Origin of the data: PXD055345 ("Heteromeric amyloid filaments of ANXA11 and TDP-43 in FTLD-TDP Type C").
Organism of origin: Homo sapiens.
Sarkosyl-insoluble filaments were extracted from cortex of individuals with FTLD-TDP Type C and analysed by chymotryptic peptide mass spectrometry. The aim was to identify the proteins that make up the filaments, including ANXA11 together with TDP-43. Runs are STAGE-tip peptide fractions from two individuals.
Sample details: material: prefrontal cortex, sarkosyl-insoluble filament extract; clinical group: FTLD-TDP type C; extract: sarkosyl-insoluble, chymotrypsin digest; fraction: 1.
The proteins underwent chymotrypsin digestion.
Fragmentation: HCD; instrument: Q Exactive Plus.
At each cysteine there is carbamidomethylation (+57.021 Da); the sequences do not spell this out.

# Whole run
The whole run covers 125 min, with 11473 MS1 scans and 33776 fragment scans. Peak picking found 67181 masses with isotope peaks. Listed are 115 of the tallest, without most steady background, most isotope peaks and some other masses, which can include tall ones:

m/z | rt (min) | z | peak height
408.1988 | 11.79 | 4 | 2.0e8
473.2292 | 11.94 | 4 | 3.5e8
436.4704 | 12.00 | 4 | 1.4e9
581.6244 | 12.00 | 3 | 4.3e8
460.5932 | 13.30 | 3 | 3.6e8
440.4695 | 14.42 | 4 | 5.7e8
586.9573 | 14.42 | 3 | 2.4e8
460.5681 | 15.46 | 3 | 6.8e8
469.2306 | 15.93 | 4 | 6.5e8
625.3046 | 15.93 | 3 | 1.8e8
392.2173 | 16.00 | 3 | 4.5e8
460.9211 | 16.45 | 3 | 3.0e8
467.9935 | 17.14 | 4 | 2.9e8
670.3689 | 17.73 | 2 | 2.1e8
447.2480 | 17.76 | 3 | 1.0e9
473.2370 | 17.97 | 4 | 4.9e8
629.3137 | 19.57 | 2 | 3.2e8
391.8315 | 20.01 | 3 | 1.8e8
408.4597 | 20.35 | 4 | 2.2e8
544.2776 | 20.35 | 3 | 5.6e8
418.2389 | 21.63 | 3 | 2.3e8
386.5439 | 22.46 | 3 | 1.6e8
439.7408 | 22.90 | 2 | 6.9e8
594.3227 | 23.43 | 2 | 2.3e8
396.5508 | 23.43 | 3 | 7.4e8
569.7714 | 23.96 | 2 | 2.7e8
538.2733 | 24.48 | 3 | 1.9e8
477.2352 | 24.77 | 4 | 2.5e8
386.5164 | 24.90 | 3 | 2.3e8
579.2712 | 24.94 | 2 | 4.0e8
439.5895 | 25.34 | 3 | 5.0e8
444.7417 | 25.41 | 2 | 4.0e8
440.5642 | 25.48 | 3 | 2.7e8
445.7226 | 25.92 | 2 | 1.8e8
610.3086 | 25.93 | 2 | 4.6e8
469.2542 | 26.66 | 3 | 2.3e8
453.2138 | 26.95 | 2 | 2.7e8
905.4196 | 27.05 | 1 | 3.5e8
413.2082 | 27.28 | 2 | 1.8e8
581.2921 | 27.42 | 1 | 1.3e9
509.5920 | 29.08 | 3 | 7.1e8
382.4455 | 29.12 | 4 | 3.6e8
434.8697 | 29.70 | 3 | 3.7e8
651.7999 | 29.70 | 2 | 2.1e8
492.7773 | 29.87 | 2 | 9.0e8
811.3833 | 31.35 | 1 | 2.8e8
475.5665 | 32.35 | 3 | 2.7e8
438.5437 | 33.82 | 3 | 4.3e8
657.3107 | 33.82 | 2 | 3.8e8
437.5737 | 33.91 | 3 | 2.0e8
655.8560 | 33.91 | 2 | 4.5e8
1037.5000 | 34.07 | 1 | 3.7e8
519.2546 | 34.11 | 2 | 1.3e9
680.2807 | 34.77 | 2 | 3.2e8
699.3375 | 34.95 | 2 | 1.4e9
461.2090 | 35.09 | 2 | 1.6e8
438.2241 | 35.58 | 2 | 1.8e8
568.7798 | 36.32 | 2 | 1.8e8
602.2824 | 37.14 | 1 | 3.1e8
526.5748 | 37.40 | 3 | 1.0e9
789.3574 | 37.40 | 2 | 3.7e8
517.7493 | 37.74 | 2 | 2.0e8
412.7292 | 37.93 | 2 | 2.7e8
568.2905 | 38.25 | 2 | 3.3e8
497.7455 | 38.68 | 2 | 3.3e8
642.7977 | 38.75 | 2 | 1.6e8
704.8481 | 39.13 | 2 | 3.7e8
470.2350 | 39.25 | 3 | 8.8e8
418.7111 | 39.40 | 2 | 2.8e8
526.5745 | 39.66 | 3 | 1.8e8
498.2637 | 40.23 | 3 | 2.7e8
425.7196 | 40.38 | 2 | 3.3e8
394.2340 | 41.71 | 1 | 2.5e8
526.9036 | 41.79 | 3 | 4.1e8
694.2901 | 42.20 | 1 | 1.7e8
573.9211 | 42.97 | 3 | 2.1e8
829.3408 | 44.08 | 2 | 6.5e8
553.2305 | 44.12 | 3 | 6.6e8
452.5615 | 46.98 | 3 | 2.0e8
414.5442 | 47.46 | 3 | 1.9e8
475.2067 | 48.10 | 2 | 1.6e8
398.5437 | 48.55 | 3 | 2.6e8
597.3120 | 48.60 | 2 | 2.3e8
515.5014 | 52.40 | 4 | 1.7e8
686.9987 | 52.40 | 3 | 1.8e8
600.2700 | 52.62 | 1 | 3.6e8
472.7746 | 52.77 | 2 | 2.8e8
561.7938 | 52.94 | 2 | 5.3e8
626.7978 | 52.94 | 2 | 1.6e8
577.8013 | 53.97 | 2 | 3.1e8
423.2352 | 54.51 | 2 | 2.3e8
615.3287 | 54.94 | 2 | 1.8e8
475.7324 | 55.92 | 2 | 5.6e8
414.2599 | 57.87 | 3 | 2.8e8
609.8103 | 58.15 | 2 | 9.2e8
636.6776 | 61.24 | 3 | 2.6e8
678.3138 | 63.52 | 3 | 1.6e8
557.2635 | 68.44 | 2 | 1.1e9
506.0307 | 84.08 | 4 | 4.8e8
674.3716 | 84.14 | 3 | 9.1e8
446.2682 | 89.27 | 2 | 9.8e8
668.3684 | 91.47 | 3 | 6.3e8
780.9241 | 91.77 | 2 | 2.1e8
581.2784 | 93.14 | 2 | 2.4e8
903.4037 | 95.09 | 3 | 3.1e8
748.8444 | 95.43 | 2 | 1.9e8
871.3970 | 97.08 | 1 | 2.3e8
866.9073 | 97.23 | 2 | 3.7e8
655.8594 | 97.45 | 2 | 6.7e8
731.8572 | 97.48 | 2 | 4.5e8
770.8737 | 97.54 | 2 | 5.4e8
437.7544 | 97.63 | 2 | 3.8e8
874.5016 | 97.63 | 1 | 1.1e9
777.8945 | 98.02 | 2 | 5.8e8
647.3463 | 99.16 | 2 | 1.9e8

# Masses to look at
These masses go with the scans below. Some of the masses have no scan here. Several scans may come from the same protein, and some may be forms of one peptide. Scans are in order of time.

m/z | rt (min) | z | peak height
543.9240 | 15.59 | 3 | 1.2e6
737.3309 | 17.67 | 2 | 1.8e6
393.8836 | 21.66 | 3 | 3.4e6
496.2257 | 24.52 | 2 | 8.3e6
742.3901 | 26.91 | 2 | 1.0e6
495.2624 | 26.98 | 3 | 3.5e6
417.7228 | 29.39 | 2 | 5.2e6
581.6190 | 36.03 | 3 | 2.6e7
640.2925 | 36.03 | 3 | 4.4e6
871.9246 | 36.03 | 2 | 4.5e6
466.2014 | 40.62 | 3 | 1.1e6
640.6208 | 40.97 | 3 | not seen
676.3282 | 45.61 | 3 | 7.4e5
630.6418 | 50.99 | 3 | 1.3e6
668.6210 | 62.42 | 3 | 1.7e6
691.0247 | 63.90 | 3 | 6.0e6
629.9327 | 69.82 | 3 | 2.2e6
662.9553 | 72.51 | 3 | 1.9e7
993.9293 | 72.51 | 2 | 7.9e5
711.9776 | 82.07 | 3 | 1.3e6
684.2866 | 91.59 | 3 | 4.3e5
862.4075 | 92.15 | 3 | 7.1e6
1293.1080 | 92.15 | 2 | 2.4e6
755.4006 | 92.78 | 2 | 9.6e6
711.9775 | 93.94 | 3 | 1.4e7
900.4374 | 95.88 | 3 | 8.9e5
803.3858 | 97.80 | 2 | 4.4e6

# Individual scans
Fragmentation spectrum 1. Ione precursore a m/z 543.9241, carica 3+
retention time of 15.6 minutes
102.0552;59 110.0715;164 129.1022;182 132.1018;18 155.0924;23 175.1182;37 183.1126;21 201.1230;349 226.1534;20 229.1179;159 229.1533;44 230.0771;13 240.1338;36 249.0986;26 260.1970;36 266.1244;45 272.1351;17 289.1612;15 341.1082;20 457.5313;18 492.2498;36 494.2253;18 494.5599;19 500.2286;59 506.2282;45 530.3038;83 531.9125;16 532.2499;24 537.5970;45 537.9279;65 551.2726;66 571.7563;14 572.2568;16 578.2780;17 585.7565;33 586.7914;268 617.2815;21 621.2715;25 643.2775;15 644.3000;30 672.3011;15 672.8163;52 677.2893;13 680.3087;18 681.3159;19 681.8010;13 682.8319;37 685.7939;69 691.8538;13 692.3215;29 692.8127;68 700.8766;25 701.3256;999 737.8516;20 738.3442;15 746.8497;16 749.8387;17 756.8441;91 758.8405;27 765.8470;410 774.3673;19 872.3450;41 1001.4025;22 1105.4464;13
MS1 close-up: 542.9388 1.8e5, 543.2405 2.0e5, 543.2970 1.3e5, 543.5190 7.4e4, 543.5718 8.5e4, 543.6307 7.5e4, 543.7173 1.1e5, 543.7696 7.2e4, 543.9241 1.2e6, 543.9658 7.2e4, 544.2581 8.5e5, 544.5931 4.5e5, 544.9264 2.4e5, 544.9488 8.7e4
Best candidate: VEGGDAGNREDQINR
Assignment confidence: firm, 99%
Fragment assignments:
102.06	imm E
175.12	y1
201.12	a2
229.12	b2
230.08	int. GGD
272.14	y2-NH3
289.16	y2
530.30	y4
551.27	y9^2
578.28	y10-NH3^2
586.79	y10^2
644.30	y11^2
672.82	y12^2
692.32	y13-H2O^2
692.81	y13-NH3^2
701.33	y13^2
756.84	y14-H2O^2
765.85	y14^2
774.37	y6

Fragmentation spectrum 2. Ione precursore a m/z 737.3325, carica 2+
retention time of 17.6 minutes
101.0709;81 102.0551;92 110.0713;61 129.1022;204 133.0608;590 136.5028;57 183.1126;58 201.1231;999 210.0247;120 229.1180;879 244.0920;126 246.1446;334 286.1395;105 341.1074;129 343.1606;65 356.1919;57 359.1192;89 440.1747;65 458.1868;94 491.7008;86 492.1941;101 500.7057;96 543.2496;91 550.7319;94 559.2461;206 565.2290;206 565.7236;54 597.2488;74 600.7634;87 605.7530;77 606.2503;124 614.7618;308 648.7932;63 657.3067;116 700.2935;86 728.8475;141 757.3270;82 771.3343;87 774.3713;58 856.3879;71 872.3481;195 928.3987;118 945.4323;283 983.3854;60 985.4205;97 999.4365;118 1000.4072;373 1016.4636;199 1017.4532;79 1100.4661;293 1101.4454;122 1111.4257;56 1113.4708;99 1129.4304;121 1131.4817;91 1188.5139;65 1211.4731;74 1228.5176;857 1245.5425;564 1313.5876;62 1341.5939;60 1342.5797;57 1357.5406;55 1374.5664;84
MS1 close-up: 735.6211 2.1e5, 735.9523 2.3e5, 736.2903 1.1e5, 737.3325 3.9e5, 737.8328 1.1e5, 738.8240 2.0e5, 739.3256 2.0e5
Best candidate: VEGGDAGNREDQIN
Assignment confidence: firm, 99%
Fragment assignments:
101.07	imm Q
102.06	imm E
133.06	y1
201.12	a2
229.12	b2
244.09	int. DQ
246.14	y2
286.14	b3
343.16	b4
356.19	y3-H2O
359.12	int. EGGD
440.17	b5-H2O
458.19	b5
550.73	b11^2
605.75	b12-H2O^2
606.25	b12-NH3^2
614.76	b12^2
700.29	b8
774.37	y6
856.39	b9
928.40	y8-NH3
945.43	y8
985.42	b10
999.44	y9-NH3
1016.46	y9
1100.47	b11
1188.51	y11
1211.47	b12-NH3
1228.52	b12
1245.54	y12
1341.59	b13
1357.54	y13-NH3
1374.57	y13

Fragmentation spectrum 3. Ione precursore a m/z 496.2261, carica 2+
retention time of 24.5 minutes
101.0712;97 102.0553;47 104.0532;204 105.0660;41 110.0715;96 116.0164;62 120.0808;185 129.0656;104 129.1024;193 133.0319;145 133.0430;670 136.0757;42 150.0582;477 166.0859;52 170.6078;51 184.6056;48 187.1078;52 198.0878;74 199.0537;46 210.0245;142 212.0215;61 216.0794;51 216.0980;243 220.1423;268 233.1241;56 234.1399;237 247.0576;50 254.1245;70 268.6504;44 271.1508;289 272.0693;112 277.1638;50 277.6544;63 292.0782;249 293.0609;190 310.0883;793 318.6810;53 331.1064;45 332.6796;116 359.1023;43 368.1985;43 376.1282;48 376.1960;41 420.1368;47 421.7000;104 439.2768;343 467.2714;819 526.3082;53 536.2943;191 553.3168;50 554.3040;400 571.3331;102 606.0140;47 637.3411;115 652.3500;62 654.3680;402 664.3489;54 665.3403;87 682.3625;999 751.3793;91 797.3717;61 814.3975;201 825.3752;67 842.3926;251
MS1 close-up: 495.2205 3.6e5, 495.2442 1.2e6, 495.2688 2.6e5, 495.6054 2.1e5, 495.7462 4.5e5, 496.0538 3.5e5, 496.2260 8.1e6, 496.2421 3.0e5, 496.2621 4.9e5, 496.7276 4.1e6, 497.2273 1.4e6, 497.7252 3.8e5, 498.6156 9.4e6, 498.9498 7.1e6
Best candidate: RNPVSQCM
Assignment confidence: firm, 99%
Fragment assignments:
101.07	imm Q
104.05	imm M
133.04	imm C(cam)
150.06	y1
187.11	int. VS
198.09	int. SQ-H2O
216.10	int. SQ
234.14	b4^2
254.12	b2-NH3
268.65	b5-H2O^2
271.15	b2
277.65	b5^2
292.08	y2-H2O
310.09	y2
332.68	b6-H2O^2
376.13	int. SQC
420.14	y3-H2O
421.70	b7^2
439.28	a4
467.27	b4
526.31	a5
536.29	b5-H2O
554.30	b5
654.37	a6
664.35	b6-H2O
665.34	b6-NH3
682.36	b6
814.40	a7
842.39	b7

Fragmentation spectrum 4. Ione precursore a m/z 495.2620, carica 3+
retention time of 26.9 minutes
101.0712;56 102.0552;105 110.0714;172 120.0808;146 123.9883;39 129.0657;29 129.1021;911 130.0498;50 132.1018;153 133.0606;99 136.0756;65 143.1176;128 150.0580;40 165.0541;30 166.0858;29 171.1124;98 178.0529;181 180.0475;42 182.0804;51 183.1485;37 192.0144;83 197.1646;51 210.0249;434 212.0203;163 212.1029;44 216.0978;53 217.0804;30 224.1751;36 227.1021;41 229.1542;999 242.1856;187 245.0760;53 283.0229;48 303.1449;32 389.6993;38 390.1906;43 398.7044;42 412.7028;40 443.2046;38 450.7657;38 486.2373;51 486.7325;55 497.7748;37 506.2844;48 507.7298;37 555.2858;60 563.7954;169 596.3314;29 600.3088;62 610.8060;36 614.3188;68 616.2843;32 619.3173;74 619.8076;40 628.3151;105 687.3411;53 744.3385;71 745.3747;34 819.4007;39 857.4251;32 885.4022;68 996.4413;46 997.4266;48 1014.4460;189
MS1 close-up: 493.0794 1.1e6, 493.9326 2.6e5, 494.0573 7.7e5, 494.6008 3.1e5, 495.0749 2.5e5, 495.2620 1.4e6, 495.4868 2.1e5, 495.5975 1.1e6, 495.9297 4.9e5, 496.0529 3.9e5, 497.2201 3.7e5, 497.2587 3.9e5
Best candidate: KLPNSKQSQDEPL
Assignment confidence: good, 90%
Fragment assignments:
101.07	imm Q
102.06	imm E
132.10	y1
224.18	b2-H2O
229.15	y2
242.19	b2
506.28	b9^2
555.29	b10-NH3^2
563.80	b10^2
619.32	b11-H2O^2
619.81	b11-NH3^2
628.32	b11^2

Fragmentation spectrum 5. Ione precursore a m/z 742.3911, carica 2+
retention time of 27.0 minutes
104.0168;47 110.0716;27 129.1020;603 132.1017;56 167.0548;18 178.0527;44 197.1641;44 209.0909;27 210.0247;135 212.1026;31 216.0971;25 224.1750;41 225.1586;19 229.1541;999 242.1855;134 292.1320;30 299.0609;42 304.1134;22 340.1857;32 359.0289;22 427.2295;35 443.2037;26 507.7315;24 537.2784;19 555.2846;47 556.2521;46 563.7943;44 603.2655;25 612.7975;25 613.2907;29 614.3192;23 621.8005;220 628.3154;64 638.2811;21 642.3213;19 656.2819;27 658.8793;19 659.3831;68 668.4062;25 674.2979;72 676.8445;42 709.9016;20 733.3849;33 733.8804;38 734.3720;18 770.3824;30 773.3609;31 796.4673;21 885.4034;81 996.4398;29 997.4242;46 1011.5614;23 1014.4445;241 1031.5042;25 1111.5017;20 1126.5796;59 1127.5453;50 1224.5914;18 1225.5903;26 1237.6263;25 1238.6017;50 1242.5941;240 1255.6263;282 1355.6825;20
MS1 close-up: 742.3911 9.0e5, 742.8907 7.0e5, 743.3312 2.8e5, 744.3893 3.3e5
Same neutral mass as scan 4, in a different charge state and at about the same time. The peaks in common include that scan's b2, b10^2, b11^2, y1 and y2.
Best candidate: KLPNSKQSQDEPL
Assignment confidence: firm, 99%
Fragment assignments:
132.10	y1
212.10	int. PN
216.10	int. QS
224.18	b2-H2O
225.16	b2-NH3
229.15	y2
242.19	b2
340.19	y3-H2O
427.23	int. PNSK
555.28	b10-NH3^2
563.79	b10^2
612.80	y11-H2O^2
613.29	y11-NH3^2
621.80	y11^2
628.32	b11^2
642.32	int. PNSKQS
668.41	b6
676.84	b12^2
733.38	prec-H2O^2
733.88	prec-NH3^2
796.47	b7
1011.56	b9
1031.50	y9
1126.58	b10
1224.59	y11-H2O
1225.59	y11-H2O+i
1237.63	b11-H2O
1238.60	b11-NH3
1242.59	y11
1255.63	b11
1355.68	y12

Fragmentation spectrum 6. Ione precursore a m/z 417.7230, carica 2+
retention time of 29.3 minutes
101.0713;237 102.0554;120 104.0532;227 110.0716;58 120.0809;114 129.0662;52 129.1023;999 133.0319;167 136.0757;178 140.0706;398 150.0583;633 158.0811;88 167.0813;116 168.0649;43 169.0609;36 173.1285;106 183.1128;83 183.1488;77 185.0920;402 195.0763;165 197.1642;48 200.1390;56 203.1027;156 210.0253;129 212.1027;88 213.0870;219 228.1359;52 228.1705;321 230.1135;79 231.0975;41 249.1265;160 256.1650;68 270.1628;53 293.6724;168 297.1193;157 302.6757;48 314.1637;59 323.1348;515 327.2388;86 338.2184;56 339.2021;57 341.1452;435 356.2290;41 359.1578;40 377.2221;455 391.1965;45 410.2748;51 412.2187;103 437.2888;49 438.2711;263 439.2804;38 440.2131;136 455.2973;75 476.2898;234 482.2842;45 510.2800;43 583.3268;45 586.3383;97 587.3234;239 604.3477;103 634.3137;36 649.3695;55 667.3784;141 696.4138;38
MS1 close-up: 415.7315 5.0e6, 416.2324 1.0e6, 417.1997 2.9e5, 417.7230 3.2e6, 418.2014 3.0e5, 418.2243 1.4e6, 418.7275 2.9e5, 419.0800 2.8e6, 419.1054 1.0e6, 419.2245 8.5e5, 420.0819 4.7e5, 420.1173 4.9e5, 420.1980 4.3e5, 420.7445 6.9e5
Best candidate: ETQVKVM
Assignment confidence: firm, 99%
Fragment assignments:
101.07	imm Q
102.06	a1
104.05	imm M
150.06	y1
203.10	a2
213.09	b2-H2O
231.10	b2
249.13	y2
302.68	y5^2
327.24	int. VKV
341.15	b3-H2O
356.23	int. QVK
359.16	b3
377.22	y3
440.21	b4-H2O
455.30	int. QVKV
476.29	y4
587.32	y5-NH3
604.35	y5
667.38	b6-H2O

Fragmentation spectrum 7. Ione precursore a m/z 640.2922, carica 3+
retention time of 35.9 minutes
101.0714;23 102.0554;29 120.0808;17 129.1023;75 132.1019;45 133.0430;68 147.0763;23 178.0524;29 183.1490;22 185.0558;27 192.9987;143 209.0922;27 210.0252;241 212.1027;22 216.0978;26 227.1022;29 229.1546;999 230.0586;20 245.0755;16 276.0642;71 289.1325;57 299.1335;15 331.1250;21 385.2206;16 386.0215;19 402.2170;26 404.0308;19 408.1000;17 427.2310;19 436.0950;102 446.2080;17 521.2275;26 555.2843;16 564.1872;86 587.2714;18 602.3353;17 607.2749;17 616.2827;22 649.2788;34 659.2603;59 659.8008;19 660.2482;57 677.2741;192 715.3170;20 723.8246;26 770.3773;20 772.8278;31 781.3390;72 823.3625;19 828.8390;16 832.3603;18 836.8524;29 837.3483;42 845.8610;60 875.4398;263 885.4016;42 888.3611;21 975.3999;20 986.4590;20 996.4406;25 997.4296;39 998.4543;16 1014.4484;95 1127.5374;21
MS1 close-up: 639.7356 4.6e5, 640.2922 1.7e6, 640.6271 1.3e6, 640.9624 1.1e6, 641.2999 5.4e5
Against scan 5, the neutral mass is about 435.09 Da heavier. Shared peaks include that scan's y1 and y2. Moved by the same mass, divided by the ion's charge: scan 5's b2 to 677.27 (b5 here), b10^2 to 781.34 (b13^2 here), b11^2 to 845.86 (b14^2 here).
Best candidate: CDCKLPNSKQSQDEPL
Assignment confidence: firm, 99%
Fragment assignments:
101.07	imm Q
102.06	imm E
132.10	y1
133.04	a1
209.09	int. EP-H2O
212.10	int. PN
216.10	int. QS
227.10	int. EP
229.15	y2
245.08	int. DE
276.06	b2
289.13	int. CK
299.13	int. PNS
331.13	int. SQD
402.22	int. CKL
408.10	a3
427.23	int. PNSK
436.10	b3
555.28	int. PNSKQ
564.19	b4
607.27	b10-H2O^2
616.28	b10^2
649.28	a5
659.26	b5-H2O
659.80	b11^2
660.25	b5-NH3
677.27	b5
715.32	b12-NH3^2
723.82	b12^2
772.83	b13-NH3^2
781.34	b13^2
836.85	b14-H2O^2
837.35	b14-NH3^2
845.86	b14^2
888.36	b7
975.40	b8
1127.54	y10-H2O

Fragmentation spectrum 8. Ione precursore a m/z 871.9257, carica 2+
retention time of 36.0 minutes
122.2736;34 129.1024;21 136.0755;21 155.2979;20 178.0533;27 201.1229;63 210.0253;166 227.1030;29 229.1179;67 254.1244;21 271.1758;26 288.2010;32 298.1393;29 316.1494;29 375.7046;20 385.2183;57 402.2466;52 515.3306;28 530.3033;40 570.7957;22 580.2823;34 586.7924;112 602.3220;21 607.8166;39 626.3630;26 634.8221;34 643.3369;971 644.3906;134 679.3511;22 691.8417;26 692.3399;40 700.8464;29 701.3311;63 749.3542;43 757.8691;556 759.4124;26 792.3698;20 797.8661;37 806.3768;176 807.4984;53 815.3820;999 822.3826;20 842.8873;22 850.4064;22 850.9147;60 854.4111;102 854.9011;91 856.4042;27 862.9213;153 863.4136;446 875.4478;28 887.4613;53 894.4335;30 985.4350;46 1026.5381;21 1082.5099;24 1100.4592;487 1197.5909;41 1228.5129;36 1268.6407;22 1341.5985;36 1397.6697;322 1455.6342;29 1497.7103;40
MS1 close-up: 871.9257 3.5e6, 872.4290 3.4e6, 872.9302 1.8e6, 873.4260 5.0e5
Against scan 1, this peptide measures about 113.09 Da heavier. Recurring here: that scan's b2. Shifted by that mass, divided by the ion's charge: scan 1's y1 to 288.20 (y2 here), y2 to 402.25 (y3 here), y6 to 887.46 (y7 here), y9^2 to 607.82 (y10^2 here), y10^2 to 643.34 (y11^2 here).
Best candidate: VEGGDAGNREDQINRL
Assignment confidence: firm, 99%
Fragment assignments:
201.12	a2
229.12	b2
271.18	y2-NH3
288.20	y2
385.22	y3-NH3
402.25	y3
515.33	y4
570.80	y9-NH3^2
607.82	y10^2
626.36	y5-NH3
634.82	y11-NH3^2
643.34	y11^2
691.84	y12-H2O^2
692.34	y12-NH3^2
700.85	y12^2
749.35	y14-NH3^2
757.87	y14^2
797.87	b15-NH3^2
806.38	b15^2
822.38	y15^2
862.92	prec-H2O^2
863.41	prec-NH3^2
887.46	y7
985.44	b10
1026.54	y8-NH3
1100.46	b11
1197.59	y10-NH3
1228.51	b12
1268.64	y11-NH3
1341.60	b13
1455.63	b14
1497.71	y14-NH3

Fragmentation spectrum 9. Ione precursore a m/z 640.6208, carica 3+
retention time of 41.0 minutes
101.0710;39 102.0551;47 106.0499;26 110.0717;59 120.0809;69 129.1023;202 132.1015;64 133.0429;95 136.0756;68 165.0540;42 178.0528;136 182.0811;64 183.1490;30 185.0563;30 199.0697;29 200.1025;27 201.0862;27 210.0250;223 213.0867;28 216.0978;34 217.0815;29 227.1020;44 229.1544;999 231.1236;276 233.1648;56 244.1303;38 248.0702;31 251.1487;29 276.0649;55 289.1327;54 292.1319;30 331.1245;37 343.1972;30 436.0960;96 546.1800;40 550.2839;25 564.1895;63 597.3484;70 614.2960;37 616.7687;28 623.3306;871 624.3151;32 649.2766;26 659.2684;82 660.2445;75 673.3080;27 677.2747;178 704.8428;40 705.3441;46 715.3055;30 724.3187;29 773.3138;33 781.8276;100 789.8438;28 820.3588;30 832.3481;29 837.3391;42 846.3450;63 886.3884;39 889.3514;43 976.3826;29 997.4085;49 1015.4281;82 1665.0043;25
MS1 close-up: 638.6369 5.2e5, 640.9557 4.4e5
Compared with scan 7, the neutral mass is about 0.99 Da heavier. Shared peaks include scan 7's b2, b3, b4, b5, y1 and y2. Shifted by that mass, divided by the ion's charge: scan 7's b7 to 889.35, b8 to 976.38, b10^2 to 616.77, b12^2 to 724.32, b13^2 to 781.83.
Best candidate: CDCKLPN[+0.9840]SKQSQDEPL
Assignment confidence: firm, 98%
Fragment assignments:
101.07	imm Q
102.06	imm E
132.10	y1
133.04	a1
213.09	int. PN[+0.9840]
216.10	int. QS
227.10	int. EP
229.15	y2
248.07	a2
276.06	b2
289.13	int. CK
331.12	int. SQD
436.10	b3
546.18	b4-H2O
564.19	b4
616.77	b10^2
649.28	a5
659.27	b5-H2O
660.24	b5-NH3
677.27	b5
715.31	b12-H2O^2
724.32	b12^2
773.31	b13-NH3^2
781.83	b13^2
837.34	b14-H2O^2
846.35	b14^2
889.35	b7
976.38	b8

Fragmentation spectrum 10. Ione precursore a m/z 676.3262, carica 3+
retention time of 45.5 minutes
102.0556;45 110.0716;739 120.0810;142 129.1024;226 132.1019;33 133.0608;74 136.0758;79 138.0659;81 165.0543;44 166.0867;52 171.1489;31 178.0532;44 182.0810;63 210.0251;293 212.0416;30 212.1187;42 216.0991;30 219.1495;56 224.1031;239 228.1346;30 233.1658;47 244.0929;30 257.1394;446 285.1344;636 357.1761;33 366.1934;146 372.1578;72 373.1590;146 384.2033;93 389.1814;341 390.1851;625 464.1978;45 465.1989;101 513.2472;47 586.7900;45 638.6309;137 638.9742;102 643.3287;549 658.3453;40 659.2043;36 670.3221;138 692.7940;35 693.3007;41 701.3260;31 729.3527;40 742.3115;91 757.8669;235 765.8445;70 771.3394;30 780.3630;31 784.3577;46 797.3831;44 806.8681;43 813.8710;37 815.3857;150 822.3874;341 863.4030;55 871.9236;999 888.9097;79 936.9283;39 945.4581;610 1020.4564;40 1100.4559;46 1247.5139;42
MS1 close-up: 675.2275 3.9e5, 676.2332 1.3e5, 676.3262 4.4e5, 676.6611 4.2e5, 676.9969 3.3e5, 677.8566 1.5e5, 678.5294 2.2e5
Against scan 8, this peptide measures about 284.12 Da heavier. The peaks in common include scan 8's y11^2, y14^2 and y15^2. Shifted by that mass: scan 8's b2 to 513.25 (b4 here).
Best candidate: HFVEGGDAGNREDQINRL
Assignment confidence: good, 90%
Fragment assignments:
102.06	imm E
110.07	imm H
120.08	imm F
132.10	y1
216.10	int. DQ-CO
228.13	int. IN
244.09	int. DQ
257.14	a2
285.13	b2
357.18	int. DQI
366.19	b3-H2O
384.20	b3
513.25	b4
643.33	y11^2
670.32	prec-H2O^3
692.79	b13^2
693.30	b13^2+i
729.35	y13^2
742.31	b7
757.87	y14^2
813.87	y15-NH3^2
822.39	y15^2
863.40	y16-NH3^2
871.92	y16^2
945.46	y17^2

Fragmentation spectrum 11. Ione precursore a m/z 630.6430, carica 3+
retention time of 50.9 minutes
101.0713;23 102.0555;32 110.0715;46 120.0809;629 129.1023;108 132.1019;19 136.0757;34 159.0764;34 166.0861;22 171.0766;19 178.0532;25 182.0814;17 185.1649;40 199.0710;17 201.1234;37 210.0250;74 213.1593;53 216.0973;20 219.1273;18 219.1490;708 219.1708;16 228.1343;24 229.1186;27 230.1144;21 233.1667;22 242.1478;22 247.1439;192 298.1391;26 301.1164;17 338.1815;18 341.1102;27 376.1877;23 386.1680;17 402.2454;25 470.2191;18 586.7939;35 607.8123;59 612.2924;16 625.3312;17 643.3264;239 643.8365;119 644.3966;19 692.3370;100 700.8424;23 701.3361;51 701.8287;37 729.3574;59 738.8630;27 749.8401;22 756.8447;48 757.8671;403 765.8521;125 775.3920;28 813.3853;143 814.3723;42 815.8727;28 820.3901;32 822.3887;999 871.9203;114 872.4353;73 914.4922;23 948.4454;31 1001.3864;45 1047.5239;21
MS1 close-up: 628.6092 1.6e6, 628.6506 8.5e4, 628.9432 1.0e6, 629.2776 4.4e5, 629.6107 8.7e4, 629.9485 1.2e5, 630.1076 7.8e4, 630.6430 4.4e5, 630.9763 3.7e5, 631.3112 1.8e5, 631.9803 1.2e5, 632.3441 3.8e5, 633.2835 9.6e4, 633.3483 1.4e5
Against scan 10, this peptide measures about 137.05 Da lighter. Recurring here: scan 10's y1, y11^2, y13^2, y14^2, y15^2 and y16^2. Moved by the same mass: that scan's b4 to 376.19 (b3 here).
Best candidate: FVEGGDAGNREDQINRL
Assignment confidence: firm, 99%
Fragment assignments:
101.07	imm Q
102.06	imm E
120.08	imm F
132.10	y1
201.12	int. VE-CO
219.15	a2
228.13	int. IN
229.12	int. VE
242.15	int. QI
247.14	b2
301.12	int. GGDA
376.19	b3
402.25	y3
607.81	y10^2
643.33	y11^2
692.34	y12-NH3^2
700.84	y12^2
729.36	y13^2
757.87	y14^2
813.39	y15-H2O^2
822.39	y15^2
871.92	y16^2

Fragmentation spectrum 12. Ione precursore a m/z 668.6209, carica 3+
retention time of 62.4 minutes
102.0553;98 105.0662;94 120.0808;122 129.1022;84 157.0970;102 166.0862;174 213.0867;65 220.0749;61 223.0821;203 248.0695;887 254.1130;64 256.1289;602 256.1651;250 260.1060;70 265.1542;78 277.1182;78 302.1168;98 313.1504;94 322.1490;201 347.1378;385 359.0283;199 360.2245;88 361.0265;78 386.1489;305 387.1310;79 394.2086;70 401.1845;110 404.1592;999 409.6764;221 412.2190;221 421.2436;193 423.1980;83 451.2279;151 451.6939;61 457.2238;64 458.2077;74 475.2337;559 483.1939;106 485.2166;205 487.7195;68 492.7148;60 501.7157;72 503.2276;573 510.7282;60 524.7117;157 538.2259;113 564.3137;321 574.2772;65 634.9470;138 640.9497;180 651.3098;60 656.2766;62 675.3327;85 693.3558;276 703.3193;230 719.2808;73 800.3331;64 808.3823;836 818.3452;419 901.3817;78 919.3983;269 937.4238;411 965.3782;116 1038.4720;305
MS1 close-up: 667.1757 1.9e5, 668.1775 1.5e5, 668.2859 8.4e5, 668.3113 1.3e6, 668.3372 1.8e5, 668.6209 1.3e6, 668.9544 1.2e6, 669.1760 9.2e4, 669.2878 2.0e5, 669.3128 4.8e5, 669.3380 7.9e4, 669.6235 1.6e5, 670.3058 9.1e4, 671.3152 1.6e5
Best candidate: VGRCTEDM[+15.9949]TEDELREF with an M+1 precursor
Assignment confidence: firm, 99%
Fragment assignments:
102.06	imm E
120.08	imm F
129.10	a2
157.10	b2
166.09	y1
277.12	y2-H2O
409.68	b7^2
451.23	y3
483.19	b8^2
524.71	b9-H2O^2
564.31	y4
574.28	b5
693.36	y5
703.32	b6
800.33	b7-H2O
808.38	y6
818.35	b7
901.38	b8-CH4SO
937.42	y7
965.38	b8
1038.47	y8

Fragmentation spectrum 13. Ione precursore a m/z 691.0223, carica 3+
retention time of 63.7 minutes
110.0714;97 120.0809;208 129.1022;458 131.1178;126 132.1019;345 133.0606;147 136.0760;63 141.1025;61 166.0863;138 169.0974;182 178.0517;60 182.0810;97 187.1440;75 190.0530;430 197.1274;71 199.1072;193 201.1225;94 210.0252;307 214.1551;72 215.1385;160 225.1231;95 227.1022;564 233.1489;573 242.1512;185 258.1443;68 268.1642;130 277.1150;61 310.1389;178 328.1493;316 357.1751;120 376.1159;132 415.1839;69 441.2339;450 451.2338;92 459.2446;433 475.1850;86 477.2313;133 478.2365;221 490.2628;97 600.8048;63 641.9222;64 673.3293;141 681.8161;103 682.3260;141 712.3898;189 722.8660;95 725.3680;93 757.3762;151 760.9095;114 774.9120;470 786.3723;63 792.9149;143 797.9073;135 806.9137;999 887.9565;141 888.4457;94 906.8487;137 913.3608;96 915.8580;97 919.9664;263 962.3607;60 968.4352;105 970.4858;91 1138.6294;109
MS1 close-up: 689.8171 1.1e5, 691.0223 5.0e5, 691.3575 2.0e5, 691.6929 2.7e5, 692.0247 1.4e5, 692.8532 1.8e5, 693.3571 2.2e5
Best candidate: [+42.0106]-M[+15.9949]EGVEEKKKEVPAVPETL
Assignment confidence: tentative, 40%
Fragment assignments:
132.10	y1
190.05	b1
215.14	y2-H2O
233.15	y2
268.16	int. VPA
310.14	int. PET-H2O
328.15	int. PET
376.12	b3
415.18	int. EGVE
441.23	y4-H2O
459.24	y4
475.19	b4
673.33	b11^2
757.38	b13^2
797.91	b14-H2O^2
806.91	b14^2
919.97	b16^2
970.49	b17^2

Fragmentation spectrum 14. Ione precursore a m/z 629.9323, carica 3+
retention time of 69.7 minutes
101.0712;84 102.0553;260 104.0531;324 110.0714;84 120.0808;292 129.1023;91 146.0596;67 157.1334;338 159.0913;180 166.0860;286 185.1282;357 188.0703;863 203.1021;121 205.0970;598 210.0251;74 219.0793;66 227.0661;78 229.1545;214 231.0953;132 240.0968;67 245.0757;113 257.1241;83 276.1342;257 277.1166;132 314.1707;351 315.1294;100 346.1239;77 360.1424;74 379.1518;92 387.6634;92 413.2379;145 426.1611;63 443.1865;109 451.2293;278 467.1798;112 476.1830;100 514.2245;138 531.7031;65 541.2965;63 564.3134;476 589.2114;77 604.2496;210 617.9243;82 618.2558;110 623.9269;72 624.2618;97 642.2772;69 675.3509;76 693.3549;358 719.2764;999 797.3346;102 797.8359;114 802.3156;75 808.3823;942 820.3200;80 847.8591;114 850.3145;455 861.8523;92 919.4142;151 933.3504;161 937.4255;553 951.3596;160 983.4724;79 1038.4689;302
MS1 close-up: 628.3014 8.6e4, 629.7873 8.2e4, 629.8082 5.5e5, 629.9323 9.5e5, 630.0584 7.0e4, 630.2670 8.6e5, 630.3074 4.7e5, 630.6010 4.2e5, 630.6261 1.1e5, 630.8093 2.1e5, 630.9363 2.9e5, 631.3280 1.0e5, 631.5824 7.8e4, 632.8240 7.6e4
Best candidate: GRCTEDMTEDELREF
Assignment confidence: firm, 99%
Fragment assignments:
102.06	imm E
104.05	imm M
120.08	imm F
166.09	y1
203.10	int. TE-CO
227.07	int. ED-H2O
231.10	int. TE
245.08	int. ED
277.12	y2-H2O
346.12	int. TED
360.14	b6^2
451.23	y3
467.18	b8-H2O^2
476.18	b8^2
531.70	b9-H2O^2
564.31	y4
589.21	b10-H2O^2
604.25	b5
623.93	prec-H2O^3
624.26	prec-NH3^3
675.35	y5-H2O
693.35	y5
719.28	b6
797.33	b13^2
797.84	b13^2+i
808.38	y6
850.31	b7
861.85	b14^2
919.41	y7-H2O
933.35	b8-H2O
937.43	y7
951.36	b8
1038.47	y8

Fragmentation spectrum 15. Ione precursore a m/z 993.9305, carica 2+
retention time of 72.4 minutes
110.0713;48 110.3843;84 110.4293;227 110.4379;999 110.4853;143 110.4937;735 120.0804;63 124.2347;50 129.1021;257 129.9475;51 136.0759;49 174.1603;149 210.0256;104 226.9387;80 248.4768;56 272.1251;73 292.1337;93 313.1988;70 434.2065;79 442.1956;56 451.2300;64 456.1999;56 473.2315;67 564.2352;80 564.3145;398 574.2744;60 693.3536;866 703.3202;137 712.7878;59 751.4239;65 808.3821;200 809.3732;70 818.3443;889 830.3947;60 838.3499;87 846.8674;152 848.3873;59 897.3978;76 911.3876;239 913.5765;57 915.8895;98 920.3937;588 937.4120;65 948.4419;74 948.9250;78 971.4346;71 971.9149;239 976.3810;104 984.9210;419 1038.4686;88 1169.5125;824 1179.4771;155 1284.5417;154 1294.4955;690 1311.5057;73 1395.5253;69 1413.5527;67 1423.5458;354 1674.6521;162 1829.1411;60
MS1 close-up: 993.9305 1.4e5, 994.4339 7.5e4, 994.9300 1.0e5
Against scan 14, the neutral mass is about 99.07 Da heavier. The peaks in common include scan 14's y3, y4, y5, y6, y7 and y8. Shifted by that mass, divided by the ion's charge: that scan's b5 to 703.32 (b6 here), b6 to 818.34 (b7 here), b13^2 to 846.87 (b14^2 here), b14^2 to 911.39 (b15^2 here).
Best candidate: VGRCTEDMTEDELREF
Assignment confidence: firm, 99%
Fragment assignments:
120.08	imm F
129.10	a2
313.20	b3
434.21	y3-NH3
451.23	y3
456.20	b4-NH3
473.23	b4
564.31	y4
574.27	b5
693.35	y5
703.32	b6
808.38	y6
818.34	b7
838.35	b14-NH3^2
846.87	b14^2
911.39	b15^2
915.89	y14^2
920.39	y7-NH3
937.41	y7
984.92	prec-H2O^2
1038.47	y8
1169.51	y9
1179.48	b10
1284.54	y10
1294.50	b11
1423.55	b12
1674.65	y13

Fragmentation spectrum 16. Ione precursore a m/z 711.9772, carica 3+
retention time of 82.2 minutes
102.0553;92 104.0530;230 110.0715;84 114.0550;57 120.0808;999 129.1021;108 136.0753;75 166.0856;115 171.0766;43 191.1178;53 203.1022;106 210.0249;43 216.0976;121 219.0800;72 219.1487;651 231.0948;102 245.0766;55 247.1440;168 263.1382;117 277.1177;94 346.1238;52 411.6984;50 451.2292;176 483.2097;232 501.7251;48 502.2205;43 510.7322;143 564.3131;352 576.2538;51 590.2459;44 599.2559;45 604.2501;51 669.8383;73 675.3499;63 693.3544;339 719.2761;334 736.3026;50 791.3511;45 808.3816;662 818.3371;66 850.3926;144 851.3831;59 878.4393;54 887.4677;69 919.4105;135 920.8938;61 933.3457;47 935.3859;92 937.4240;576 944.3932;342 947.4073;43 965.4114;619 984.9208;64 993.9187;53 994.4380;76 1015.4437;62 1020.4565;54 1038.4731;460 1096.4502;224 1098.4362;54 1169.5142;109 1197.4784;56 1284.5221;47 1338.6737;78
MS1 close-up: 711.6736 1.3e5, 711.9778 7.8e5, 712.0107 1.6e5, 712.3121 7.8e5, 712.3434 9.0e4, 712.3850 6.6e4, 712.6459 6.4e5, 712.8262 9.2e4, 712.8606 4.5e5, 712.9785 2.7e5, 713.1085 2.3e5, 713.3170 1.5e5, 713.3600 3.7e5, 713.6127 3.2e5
Compared with scan 15, the neutral mass is about 147.06 Da heavier. Recurring here: that scan's y3, y4, y5, y6, y7, y8 and y9. Shifted by that mass, divided by the ion's charge: scan 15's b6 to 850.39 (b7 here), b7 to 965.41 (b8 here), b15^2 to 984.92 (b16^2 here).
Best candidate: FVGRCTEDMTEDELREF
Assignment confidence: firm, 99%
Fragment assignments:
102.06	imm E
104.05	imm M
120.08	imm F
166.09	y1
203.10	int. TE-CO
219.15	a2
231.09	int. TE
245.08	int. ED
247.14	b2
277.12	y2-H2O
346.12	int. TED
451.23	y3
483.21	b8^2
510.73	y8-H2O^2
564.31	y4
576.25	y9-H2O^2
590.25	b10-H2O^2
599.26	b10^2
675.35	y5-H2O
693.35	y5
791.35	y6-NH3
808.38	y6
850.39	b7
919.41	y7-H2O
935.39	y15-H2O^2
937.42	y7
944.39	y15^2
947.41	b8-H2O
965.41	b8
984.92	b16^2
993.92	y16^2
1020.46	y8-H2O
1038.47	y8
1096.45	b9
1169.51	y9

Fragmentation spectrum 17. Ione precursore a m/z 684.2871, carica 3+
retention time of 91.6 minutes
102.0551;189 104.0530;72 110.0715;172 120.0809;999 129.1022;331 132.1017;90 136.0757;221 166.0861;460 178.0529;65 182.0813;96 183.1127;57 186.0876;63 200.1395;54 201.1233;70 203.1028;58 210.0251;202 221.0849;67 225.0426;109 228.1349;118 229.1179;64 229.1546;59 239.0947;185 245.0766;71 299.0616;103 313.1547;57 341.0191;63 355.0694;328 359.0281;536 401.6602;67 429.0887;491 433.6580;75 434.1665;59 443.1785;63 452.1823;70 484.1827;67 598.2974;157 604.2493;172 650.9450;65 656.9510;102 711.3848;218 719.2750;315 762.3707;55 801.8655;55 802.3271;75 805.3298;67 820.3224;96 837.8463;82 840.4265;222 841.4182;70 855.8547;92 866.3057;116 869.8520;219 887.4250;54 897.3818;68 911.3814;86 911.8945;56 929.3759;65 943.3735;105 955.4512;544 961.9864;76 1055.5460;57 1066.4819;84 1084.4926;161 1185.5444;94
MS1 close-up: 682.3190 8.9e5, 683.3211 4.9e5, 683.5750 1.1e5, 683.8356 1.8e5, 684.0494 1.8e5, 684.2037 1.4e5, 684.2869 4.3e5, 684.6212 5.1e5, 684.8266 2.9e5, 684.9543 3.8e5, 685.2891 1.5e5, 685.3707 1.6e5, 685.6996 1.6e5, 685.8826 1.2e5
Relative to scan 14, the neutral mass is about 163.06 Da heavier. Shared peaks include scan 14's b5, b6 and y1.
Best candidate: GRCTEDM[+15.9949]TEDELREFF
Assignment confidence: firm, 99%
Fragment assignments:
102.06	imm E
104.05	imm M
120.08	imm F
166.09	y1
245.08	int. ED
313.15	y2
433.66	b7^2
484.18	b8^2
598.30	y4
604.25	b5
711.38	y5
719.28	b6
805.33	b13^2
840.43	y6
866.31	b7
869.85	b14^2
955.45	y7
1066.48	y8-H2O
1084.49	y8
1185.54	y9

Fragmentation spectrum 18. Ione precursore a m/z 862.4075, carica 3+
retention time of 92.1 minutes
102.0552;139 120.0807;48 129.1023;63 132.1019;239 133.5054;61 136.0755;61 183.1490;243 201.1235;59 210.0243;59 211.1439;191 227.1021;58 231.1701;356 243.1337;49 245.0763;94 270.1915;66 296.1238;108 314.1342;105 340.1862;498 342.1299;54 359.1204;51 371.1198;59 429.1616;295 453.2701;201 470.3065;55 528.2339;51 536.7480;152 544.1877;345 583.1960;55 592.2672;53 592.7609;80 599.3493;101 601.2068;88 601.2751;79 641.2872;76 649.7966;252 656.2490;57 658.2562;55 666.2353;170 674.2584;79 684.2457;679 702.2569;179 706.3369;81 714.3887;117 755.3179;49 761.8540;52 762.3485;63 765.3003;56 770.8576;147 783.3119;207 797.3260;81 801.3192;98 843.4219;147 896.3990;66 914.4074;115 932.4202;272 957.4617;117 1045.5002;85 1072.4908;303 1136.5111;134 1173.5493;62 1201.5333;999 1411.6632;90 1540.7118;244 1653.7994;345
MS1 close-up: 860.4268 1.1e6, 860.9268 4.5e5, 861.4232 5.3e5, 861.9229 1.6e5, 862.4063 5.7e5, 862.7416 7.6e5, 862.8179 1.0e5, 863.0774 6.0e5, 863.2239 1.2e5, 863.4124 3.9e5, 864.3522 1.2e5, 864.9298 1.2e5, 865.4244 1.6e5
Best candidate: IRVTEDENDEPIEIPSEDDGTVL
Assignment confidence: firm, 99%
Fragment assignments:
102.06	imm E
132.10	y1
183.15	int. PI-CO
201.12	int. VT
211.14	int. PI
227.10	int. EP
231.17	y2
243.13	int. IE
245.08	int. ED
270.19	b2
296.12	int. PSE-H2O
314.13	int. PSE
340.19	int. EPI
342.13	int. DEP
359.12	int. DEN
429.16	int. PSED
453.27	int. PIEI
470.31	b4
528.23	b9-NH3^2
536.75	b9^2
544.19	int. PSEDD
592.27	b10-H2O^2
592.76	b10-NH3^2
599.35	b5
601.21	int. PSEDDG
601.28	b10^2
641.29	b11-NH3^2
649.80	b11^2
706.34	b12^2
761.85	b13-H2O^2
762.35	b13-NH3^2
770.86	b13^2
843.42	b7
914.41	y9-H2O
932.42	y9
957.46	b8
1045.50	y10
1072.49	b9
1201.53	b10
1411.66	b12
1540.71	b13
1653.80	b14

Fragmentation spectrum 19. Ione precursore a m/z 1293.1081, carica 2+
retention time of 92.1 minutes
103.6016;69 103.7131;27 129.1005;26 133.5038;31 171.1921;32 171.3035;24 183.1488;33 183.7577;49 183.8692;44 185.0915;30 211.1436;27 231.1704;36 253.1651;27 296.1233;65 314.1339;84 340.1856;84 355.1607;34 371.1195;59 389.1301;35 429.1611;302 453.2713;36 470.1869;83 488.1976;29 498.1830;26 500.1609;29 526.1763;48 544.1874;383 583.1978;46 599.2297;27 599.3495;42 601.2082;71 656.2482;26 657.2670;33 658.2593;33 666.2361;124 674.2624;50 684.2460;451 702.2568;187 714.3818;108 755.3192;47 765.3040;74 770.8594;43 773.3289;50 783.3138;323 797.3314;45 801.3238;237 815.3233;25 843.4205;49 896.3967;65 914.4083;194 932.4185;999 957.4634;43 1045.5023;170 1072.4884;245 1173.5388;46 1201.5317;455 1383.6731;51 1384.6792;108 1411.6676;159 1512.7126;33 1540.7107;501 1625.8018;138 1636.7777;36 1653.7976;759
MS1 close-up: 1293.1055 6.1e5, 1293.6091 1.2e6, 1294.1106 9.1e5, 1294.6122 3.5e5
The same neutral mass as scan 18, in a different charge state and at about the same time. The peaks in common include that scan's b10, b12, b13, b13^2, b14, y2, y9 and y10.
Best candidate: IRVTEDENDEPIEIPSEDDGTVL
Assignment confidence: good, 90%
Fragment assignments:
183.15	int. PI-CO
185.09	int. PS
211.14	int. PI
231.17	y2
253.17	b2-NH3
296.12	int. PSE-H2O
314.13	int. PSE
340.19	int. EPI
389.13	int. DDGT
429.16	int. PSED
453.27	int. PIEI
544.19	int. PSEDD
599.35	b5
601.21	int. PSEDDG
714.38	b6
770.86	b13^2
843.42	b7
914.41	y9-H2O
932.42	y9
957.46	b8
1045.50	y10
1072.49	b9
1173.54	a10
1201.53	b10
1383.67	a12
1384.68	y13
1411.67	b12
1512.71	a13
1540.71	b13
1625.80	a14
1636.78	b14-NH3
1653.80	b14

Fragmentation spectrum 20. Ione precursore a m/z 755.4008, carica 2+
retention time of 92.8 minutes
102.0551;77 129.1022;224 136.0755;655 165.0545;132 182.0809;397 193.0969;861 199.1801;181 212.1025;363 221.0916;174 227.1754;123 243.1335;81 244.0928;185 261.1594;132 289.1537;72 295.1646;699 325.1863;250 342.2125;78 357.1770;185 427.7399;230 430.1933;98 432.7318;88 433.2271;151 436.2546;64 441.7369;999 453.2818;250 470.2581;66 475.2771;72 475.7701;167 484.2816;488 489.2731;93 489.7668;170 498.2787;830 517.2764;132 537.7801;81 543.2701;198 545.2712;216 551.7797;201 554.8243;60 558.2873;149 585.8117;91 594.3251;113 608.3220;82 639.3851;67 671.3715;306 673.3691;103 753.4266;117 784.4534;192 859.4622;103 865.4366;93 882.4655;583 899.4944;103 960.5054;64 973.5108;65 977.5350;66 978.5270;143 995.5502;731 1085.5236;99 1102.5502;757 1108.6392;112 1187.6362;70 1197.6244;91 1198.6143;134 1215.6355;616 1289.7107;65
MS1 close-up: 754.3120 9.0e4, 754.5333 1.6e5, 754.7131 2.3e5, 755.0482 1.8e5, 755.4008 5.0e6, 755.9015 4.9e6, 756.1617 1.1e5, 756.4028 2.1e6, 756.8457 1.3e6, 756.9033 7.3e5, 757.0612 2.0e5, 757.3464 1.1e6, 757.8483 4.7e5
Best candidate: GYPNLKSVNELIY
Assignment confidence: firm, 99%
Fragment assignments:
102.06	imm E
136.08	imm Y
182.08	y1
193.10	a2
221.09	b2
295.16	y2
325.19	int. PNL
357.18	int. NEL
430.19	int. SVNE
453.28	int. PNLK
470.26	int. NELI
517.28	a5
543.27	b10-NH3^2
545.27	b5
551.78	b10^2
608.32	b11^2
639.39	int. PNLKSV
673.37	b6
859.46	b8
973.51	b9
1085.52	b10-NH3
1102.55	b10
1187.64	a11
1197.62	b11-H2O
1198.61	b11-NH3
1215.64	b11
1289.71	y11

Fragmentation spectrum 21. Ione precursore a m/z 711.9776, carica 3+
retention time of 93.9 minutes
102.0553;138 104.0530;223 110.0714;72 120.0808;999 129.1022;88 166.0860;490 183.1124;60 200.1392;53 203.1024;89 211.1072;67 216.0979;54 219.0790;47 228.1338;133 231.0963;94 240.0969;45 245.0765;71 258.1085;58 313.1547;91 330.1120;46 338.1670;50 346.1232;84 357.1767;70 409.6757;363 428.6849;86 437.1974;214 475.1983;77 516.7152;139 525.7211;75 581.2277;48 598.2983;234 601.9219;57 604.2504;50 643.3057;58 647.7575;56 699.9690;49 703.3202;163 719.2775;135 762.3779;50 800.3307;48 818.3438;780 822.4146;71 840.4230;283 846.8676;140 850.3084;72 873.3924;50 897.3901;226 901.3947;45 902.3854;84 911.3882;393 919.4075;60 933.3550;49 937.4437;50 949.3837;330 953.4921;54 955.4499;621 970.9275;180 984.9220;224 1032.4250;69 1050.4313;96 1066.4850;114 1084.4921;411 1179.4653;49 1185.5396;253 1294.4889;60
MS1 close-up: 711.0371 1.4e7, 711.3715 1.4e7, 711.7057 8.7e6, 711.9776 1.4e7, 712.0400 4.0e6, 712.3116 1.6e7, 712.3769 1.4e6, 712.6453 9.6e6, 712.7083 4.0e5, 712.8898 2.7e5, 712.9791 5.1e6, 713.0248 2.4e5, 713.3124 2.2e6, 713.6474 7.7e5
Compared with scan 15, the neutral mass is about 147.06 Da heavier. The peaks in common include that scan's b6, b7, b10, b14^2 and b15^2. Moved by the same mass: scan 15's y3 to 598.30 (y4 here), y5 to 840.42 (y6 here), y6 to 955.45 (y7 here), y7 to 1084.49 (y8 here), y8 to 1185.54 (y9 here).
Best candidate: VGRCTEDMTEDELREFF
Assignment confidence: firm, 99%
Fragment assignments:
102.06	imm E
104.05	imm M
120.08	imm F
129.10	a2
166.09	y1
203.10	int. TE-CO
231.10	int. TE
245.08	int. ED
313.15	y2
346.12	int. TED
409.68	b7^2
475.20	b8^2
516.72	b9-H2O^2
525.72	b9^2
598.30	y4
647.76	b11^2
703.32	b6
800.33	b7-H2O
818.34	b7
822.41	y6-H2O
840.42	y6
846.87	b14^2
902.39	b15-H2O^2
911.39	b15^2
937.44	y7-H2O
949.38	b8
955.45	y7
984.92	b16^2
1032.43	b9-H2O
1050.43	b9
1066.49	y8-H2O
1084.49	y8
1179.47	b10
1185.54	y9

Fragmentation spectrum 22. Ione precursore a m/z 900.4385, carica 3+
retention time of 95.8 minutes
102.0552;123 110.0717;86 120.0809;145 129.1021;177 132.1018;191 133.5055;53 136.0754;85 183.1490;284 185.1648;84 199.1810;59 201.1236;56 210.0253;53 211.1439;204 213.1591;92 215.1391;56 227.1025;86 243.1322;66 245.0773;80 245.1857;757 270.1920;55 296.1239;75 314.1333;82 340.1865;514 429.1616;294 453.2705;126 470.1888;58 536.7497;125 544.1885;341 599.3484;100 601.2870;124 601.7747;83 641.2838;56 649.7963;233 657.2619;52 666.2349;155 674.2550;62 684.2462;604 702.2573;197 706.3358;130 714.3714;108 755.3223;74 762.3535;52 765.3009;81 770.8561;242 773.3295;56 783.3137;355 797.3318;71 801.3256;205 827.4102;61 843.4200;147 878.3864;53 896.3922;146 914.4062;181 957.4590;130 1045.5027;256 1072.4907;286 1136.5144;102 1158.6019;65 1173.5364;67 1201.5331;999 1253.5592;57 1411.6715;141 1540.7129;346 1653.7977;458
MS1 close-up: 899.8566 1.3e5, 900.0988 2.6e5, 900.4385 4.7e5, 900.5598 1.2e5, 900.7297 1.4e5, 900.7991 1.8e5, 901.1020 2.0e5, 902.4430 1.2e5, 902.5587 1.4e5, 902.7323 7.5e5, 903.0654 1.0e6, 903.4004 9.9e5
Best candidate: IRVTEDENDEPIEIPSEDDGTVLL with an M+1 precursor
Assignment confidence: firm, 99%
Fragment assignments:
102.06	imm E
132.10	y1
183.15	int. PI-CO
185.16	int. VL-CO
201.12	int. VT
211.14	int. PI
213.16	int. VL
215.14	int. IE-CO
227.10	int. EP
243.13	int. IE
245.08	int. ED
245.19	y2
270.19	b2
296.12	int. PSE-H2O
314.13	int. PSE
340.19	int. EPI
429.16	int. PSED
453.27	int. PIEI
536.75	b9^2
544.19	int. PSEDD
599.35	b5
641.28	b11-NH3^2
649.80	b11^2
706.34	b12^2
714.37	b6
762.35	b13-NH3^2
770.86	b13^2
843.42	b7
957.46	b8
1045.50	y10
1072.49	b9
1173.54	a10
1201.53	b10
1411.67	b12
1540.71	b13
1653.80	b14

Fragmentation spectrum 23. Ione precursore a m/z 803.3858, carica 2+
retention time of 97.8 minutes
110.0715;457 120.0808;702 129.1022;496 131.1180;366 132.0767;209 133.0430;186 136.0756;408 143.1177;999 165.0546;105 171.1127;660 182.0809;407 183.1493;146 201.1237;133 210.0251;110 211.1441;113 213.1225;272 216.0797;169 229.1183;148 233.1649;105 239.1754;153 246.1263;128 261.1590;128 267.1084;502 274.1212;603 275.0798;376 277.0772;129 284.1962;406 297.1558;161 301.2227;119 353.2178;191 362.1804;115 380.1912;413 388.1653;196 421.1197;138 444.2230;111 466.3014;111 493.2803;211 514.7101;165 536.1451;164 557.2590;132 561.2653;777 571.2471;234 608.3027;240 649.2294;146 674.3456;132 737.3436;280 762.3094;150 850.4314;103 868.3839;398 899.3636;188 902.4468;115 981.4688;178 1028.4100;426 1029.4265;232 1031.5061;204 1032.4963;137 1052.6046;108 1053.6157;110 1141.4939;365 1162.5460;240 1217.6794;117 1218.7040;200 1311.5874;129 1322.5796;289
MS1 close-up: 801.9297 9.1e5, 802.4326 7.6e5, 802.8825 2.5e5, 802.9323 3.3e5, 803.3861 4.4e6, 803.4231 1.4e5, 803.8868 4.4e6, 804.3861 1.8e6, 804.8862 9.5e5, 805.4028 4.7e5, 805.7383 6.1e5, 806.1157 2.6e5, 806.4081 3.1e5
Best candidate: GIICMEDLIHEIY
Assignment confidence: firm, 99%
Fragment assignments:
110.07	imm H
133.04	imm C(cam)
136.08	imm Y
143.12	a2
171.11	b2
182.08	y1
284.20	b3
362.18	int. IHE-H2O
380.19	int. IHE
421.12	int. CME
444.22	b4
536.15	int. CMED
557.26	b5-H2O
561.27	y4
674.35	y5
902.45	y7
1031.51	y8
1162.55	y9
1311.59	b11
1322.58	y10

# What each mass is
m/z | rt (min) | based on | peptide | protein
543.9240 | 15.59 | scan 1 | VEGGDAGNREDQINR | RPL7
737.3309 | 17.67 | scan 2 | VEGGDAGNREDQIN | RPL7
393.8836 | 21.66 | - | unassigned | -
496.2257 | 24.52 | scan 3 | RNPVSQCM | TARDBP
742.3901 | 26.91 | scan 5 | KLPNSKQSQDEPL | TARDBP
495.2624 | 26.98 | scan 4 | KLPNSKQSQDEPL | TARDBP
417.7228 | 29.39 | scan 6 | ETQVKVM | TARDBP
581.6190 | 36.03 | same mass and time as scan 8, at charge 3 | VEGGDAGNREDQINRL | RPL7
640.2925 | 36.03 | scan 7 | CDCKLPNSKQSQDEPL | TARDBP
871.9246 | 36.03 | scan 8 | VEGGDAGNREDQINRL | RPL7
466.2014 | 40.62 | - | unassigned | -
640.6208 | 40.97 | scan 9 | CDCKLPN[+0.9840]SKQSQDEPL | TARDBP
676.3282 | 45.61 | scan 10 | HFVEGGDAGNREDQINRL | RPL7
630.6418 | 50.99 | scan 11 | FVEGGDAGNREDQINRL | RPL7
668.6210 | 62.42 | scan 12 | VGRCTEDM[+15.9949]TEDELREF with an M+1 precursor | TARDBP
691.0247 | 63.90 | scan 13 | [+42.0106]-M[+15.9949]EGVEEKKKEVPAVPETL (only a guess) | RPL7, if the peptide is right
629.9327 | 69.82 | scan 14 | GRCTEDMTEDELREF | TARDBP
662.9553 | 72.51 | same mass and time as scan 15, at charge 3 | VGRCTEDMTEDELREF | TARDBP
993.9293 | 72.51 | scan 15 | VGRCTEDMTEDELREF | TARDBP
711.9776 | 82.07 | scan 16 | FVGRCTEDMTEDELREF | TARDBP
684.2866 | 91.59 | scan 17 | GRCTEDM[+15.9949]TEDELREFF | TARDBP
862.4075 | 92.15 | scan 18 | IRVTEDENDEPIEIPSEDDGTVL | TARDBP
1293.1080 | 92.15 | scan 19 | IRVTEDENDEPIEIPSEDDGTVL | TARDBP
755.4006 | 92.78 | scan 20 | GYPNLKSVNELIY | RPL7
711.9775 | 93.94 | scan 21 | VGRCTEDMTEDELREFF | TARDBP
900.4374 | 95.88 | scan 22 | IRVTEDENDEPIEIPSEDDGTVLL with an M+1 precursor | TARDBP
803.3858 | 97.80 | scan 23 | GIICMEDLIHEIY | RPL7

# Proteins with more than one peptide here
- Scans 1, 2, 8, 10, 11, 20 and 23: 7 peptides of Large ribosomal subunit protein uL30 (RPL7, P18124). These scans cover residues 143-155, 183-195 and 226-243 of its 248 residues. Scan 13 may belong here too.
- Scans 3, 4, 5, 6, 7, 9, 12, 14, 15, 16, 17, 18, 19, 21 and 22: 11 peptides of TAR DNA-binding protein 43 (TARDBP, Q13148). These scans cover residues 5-28, 44-51, 156-162, 173-188 and 194-211 of its 414 residues.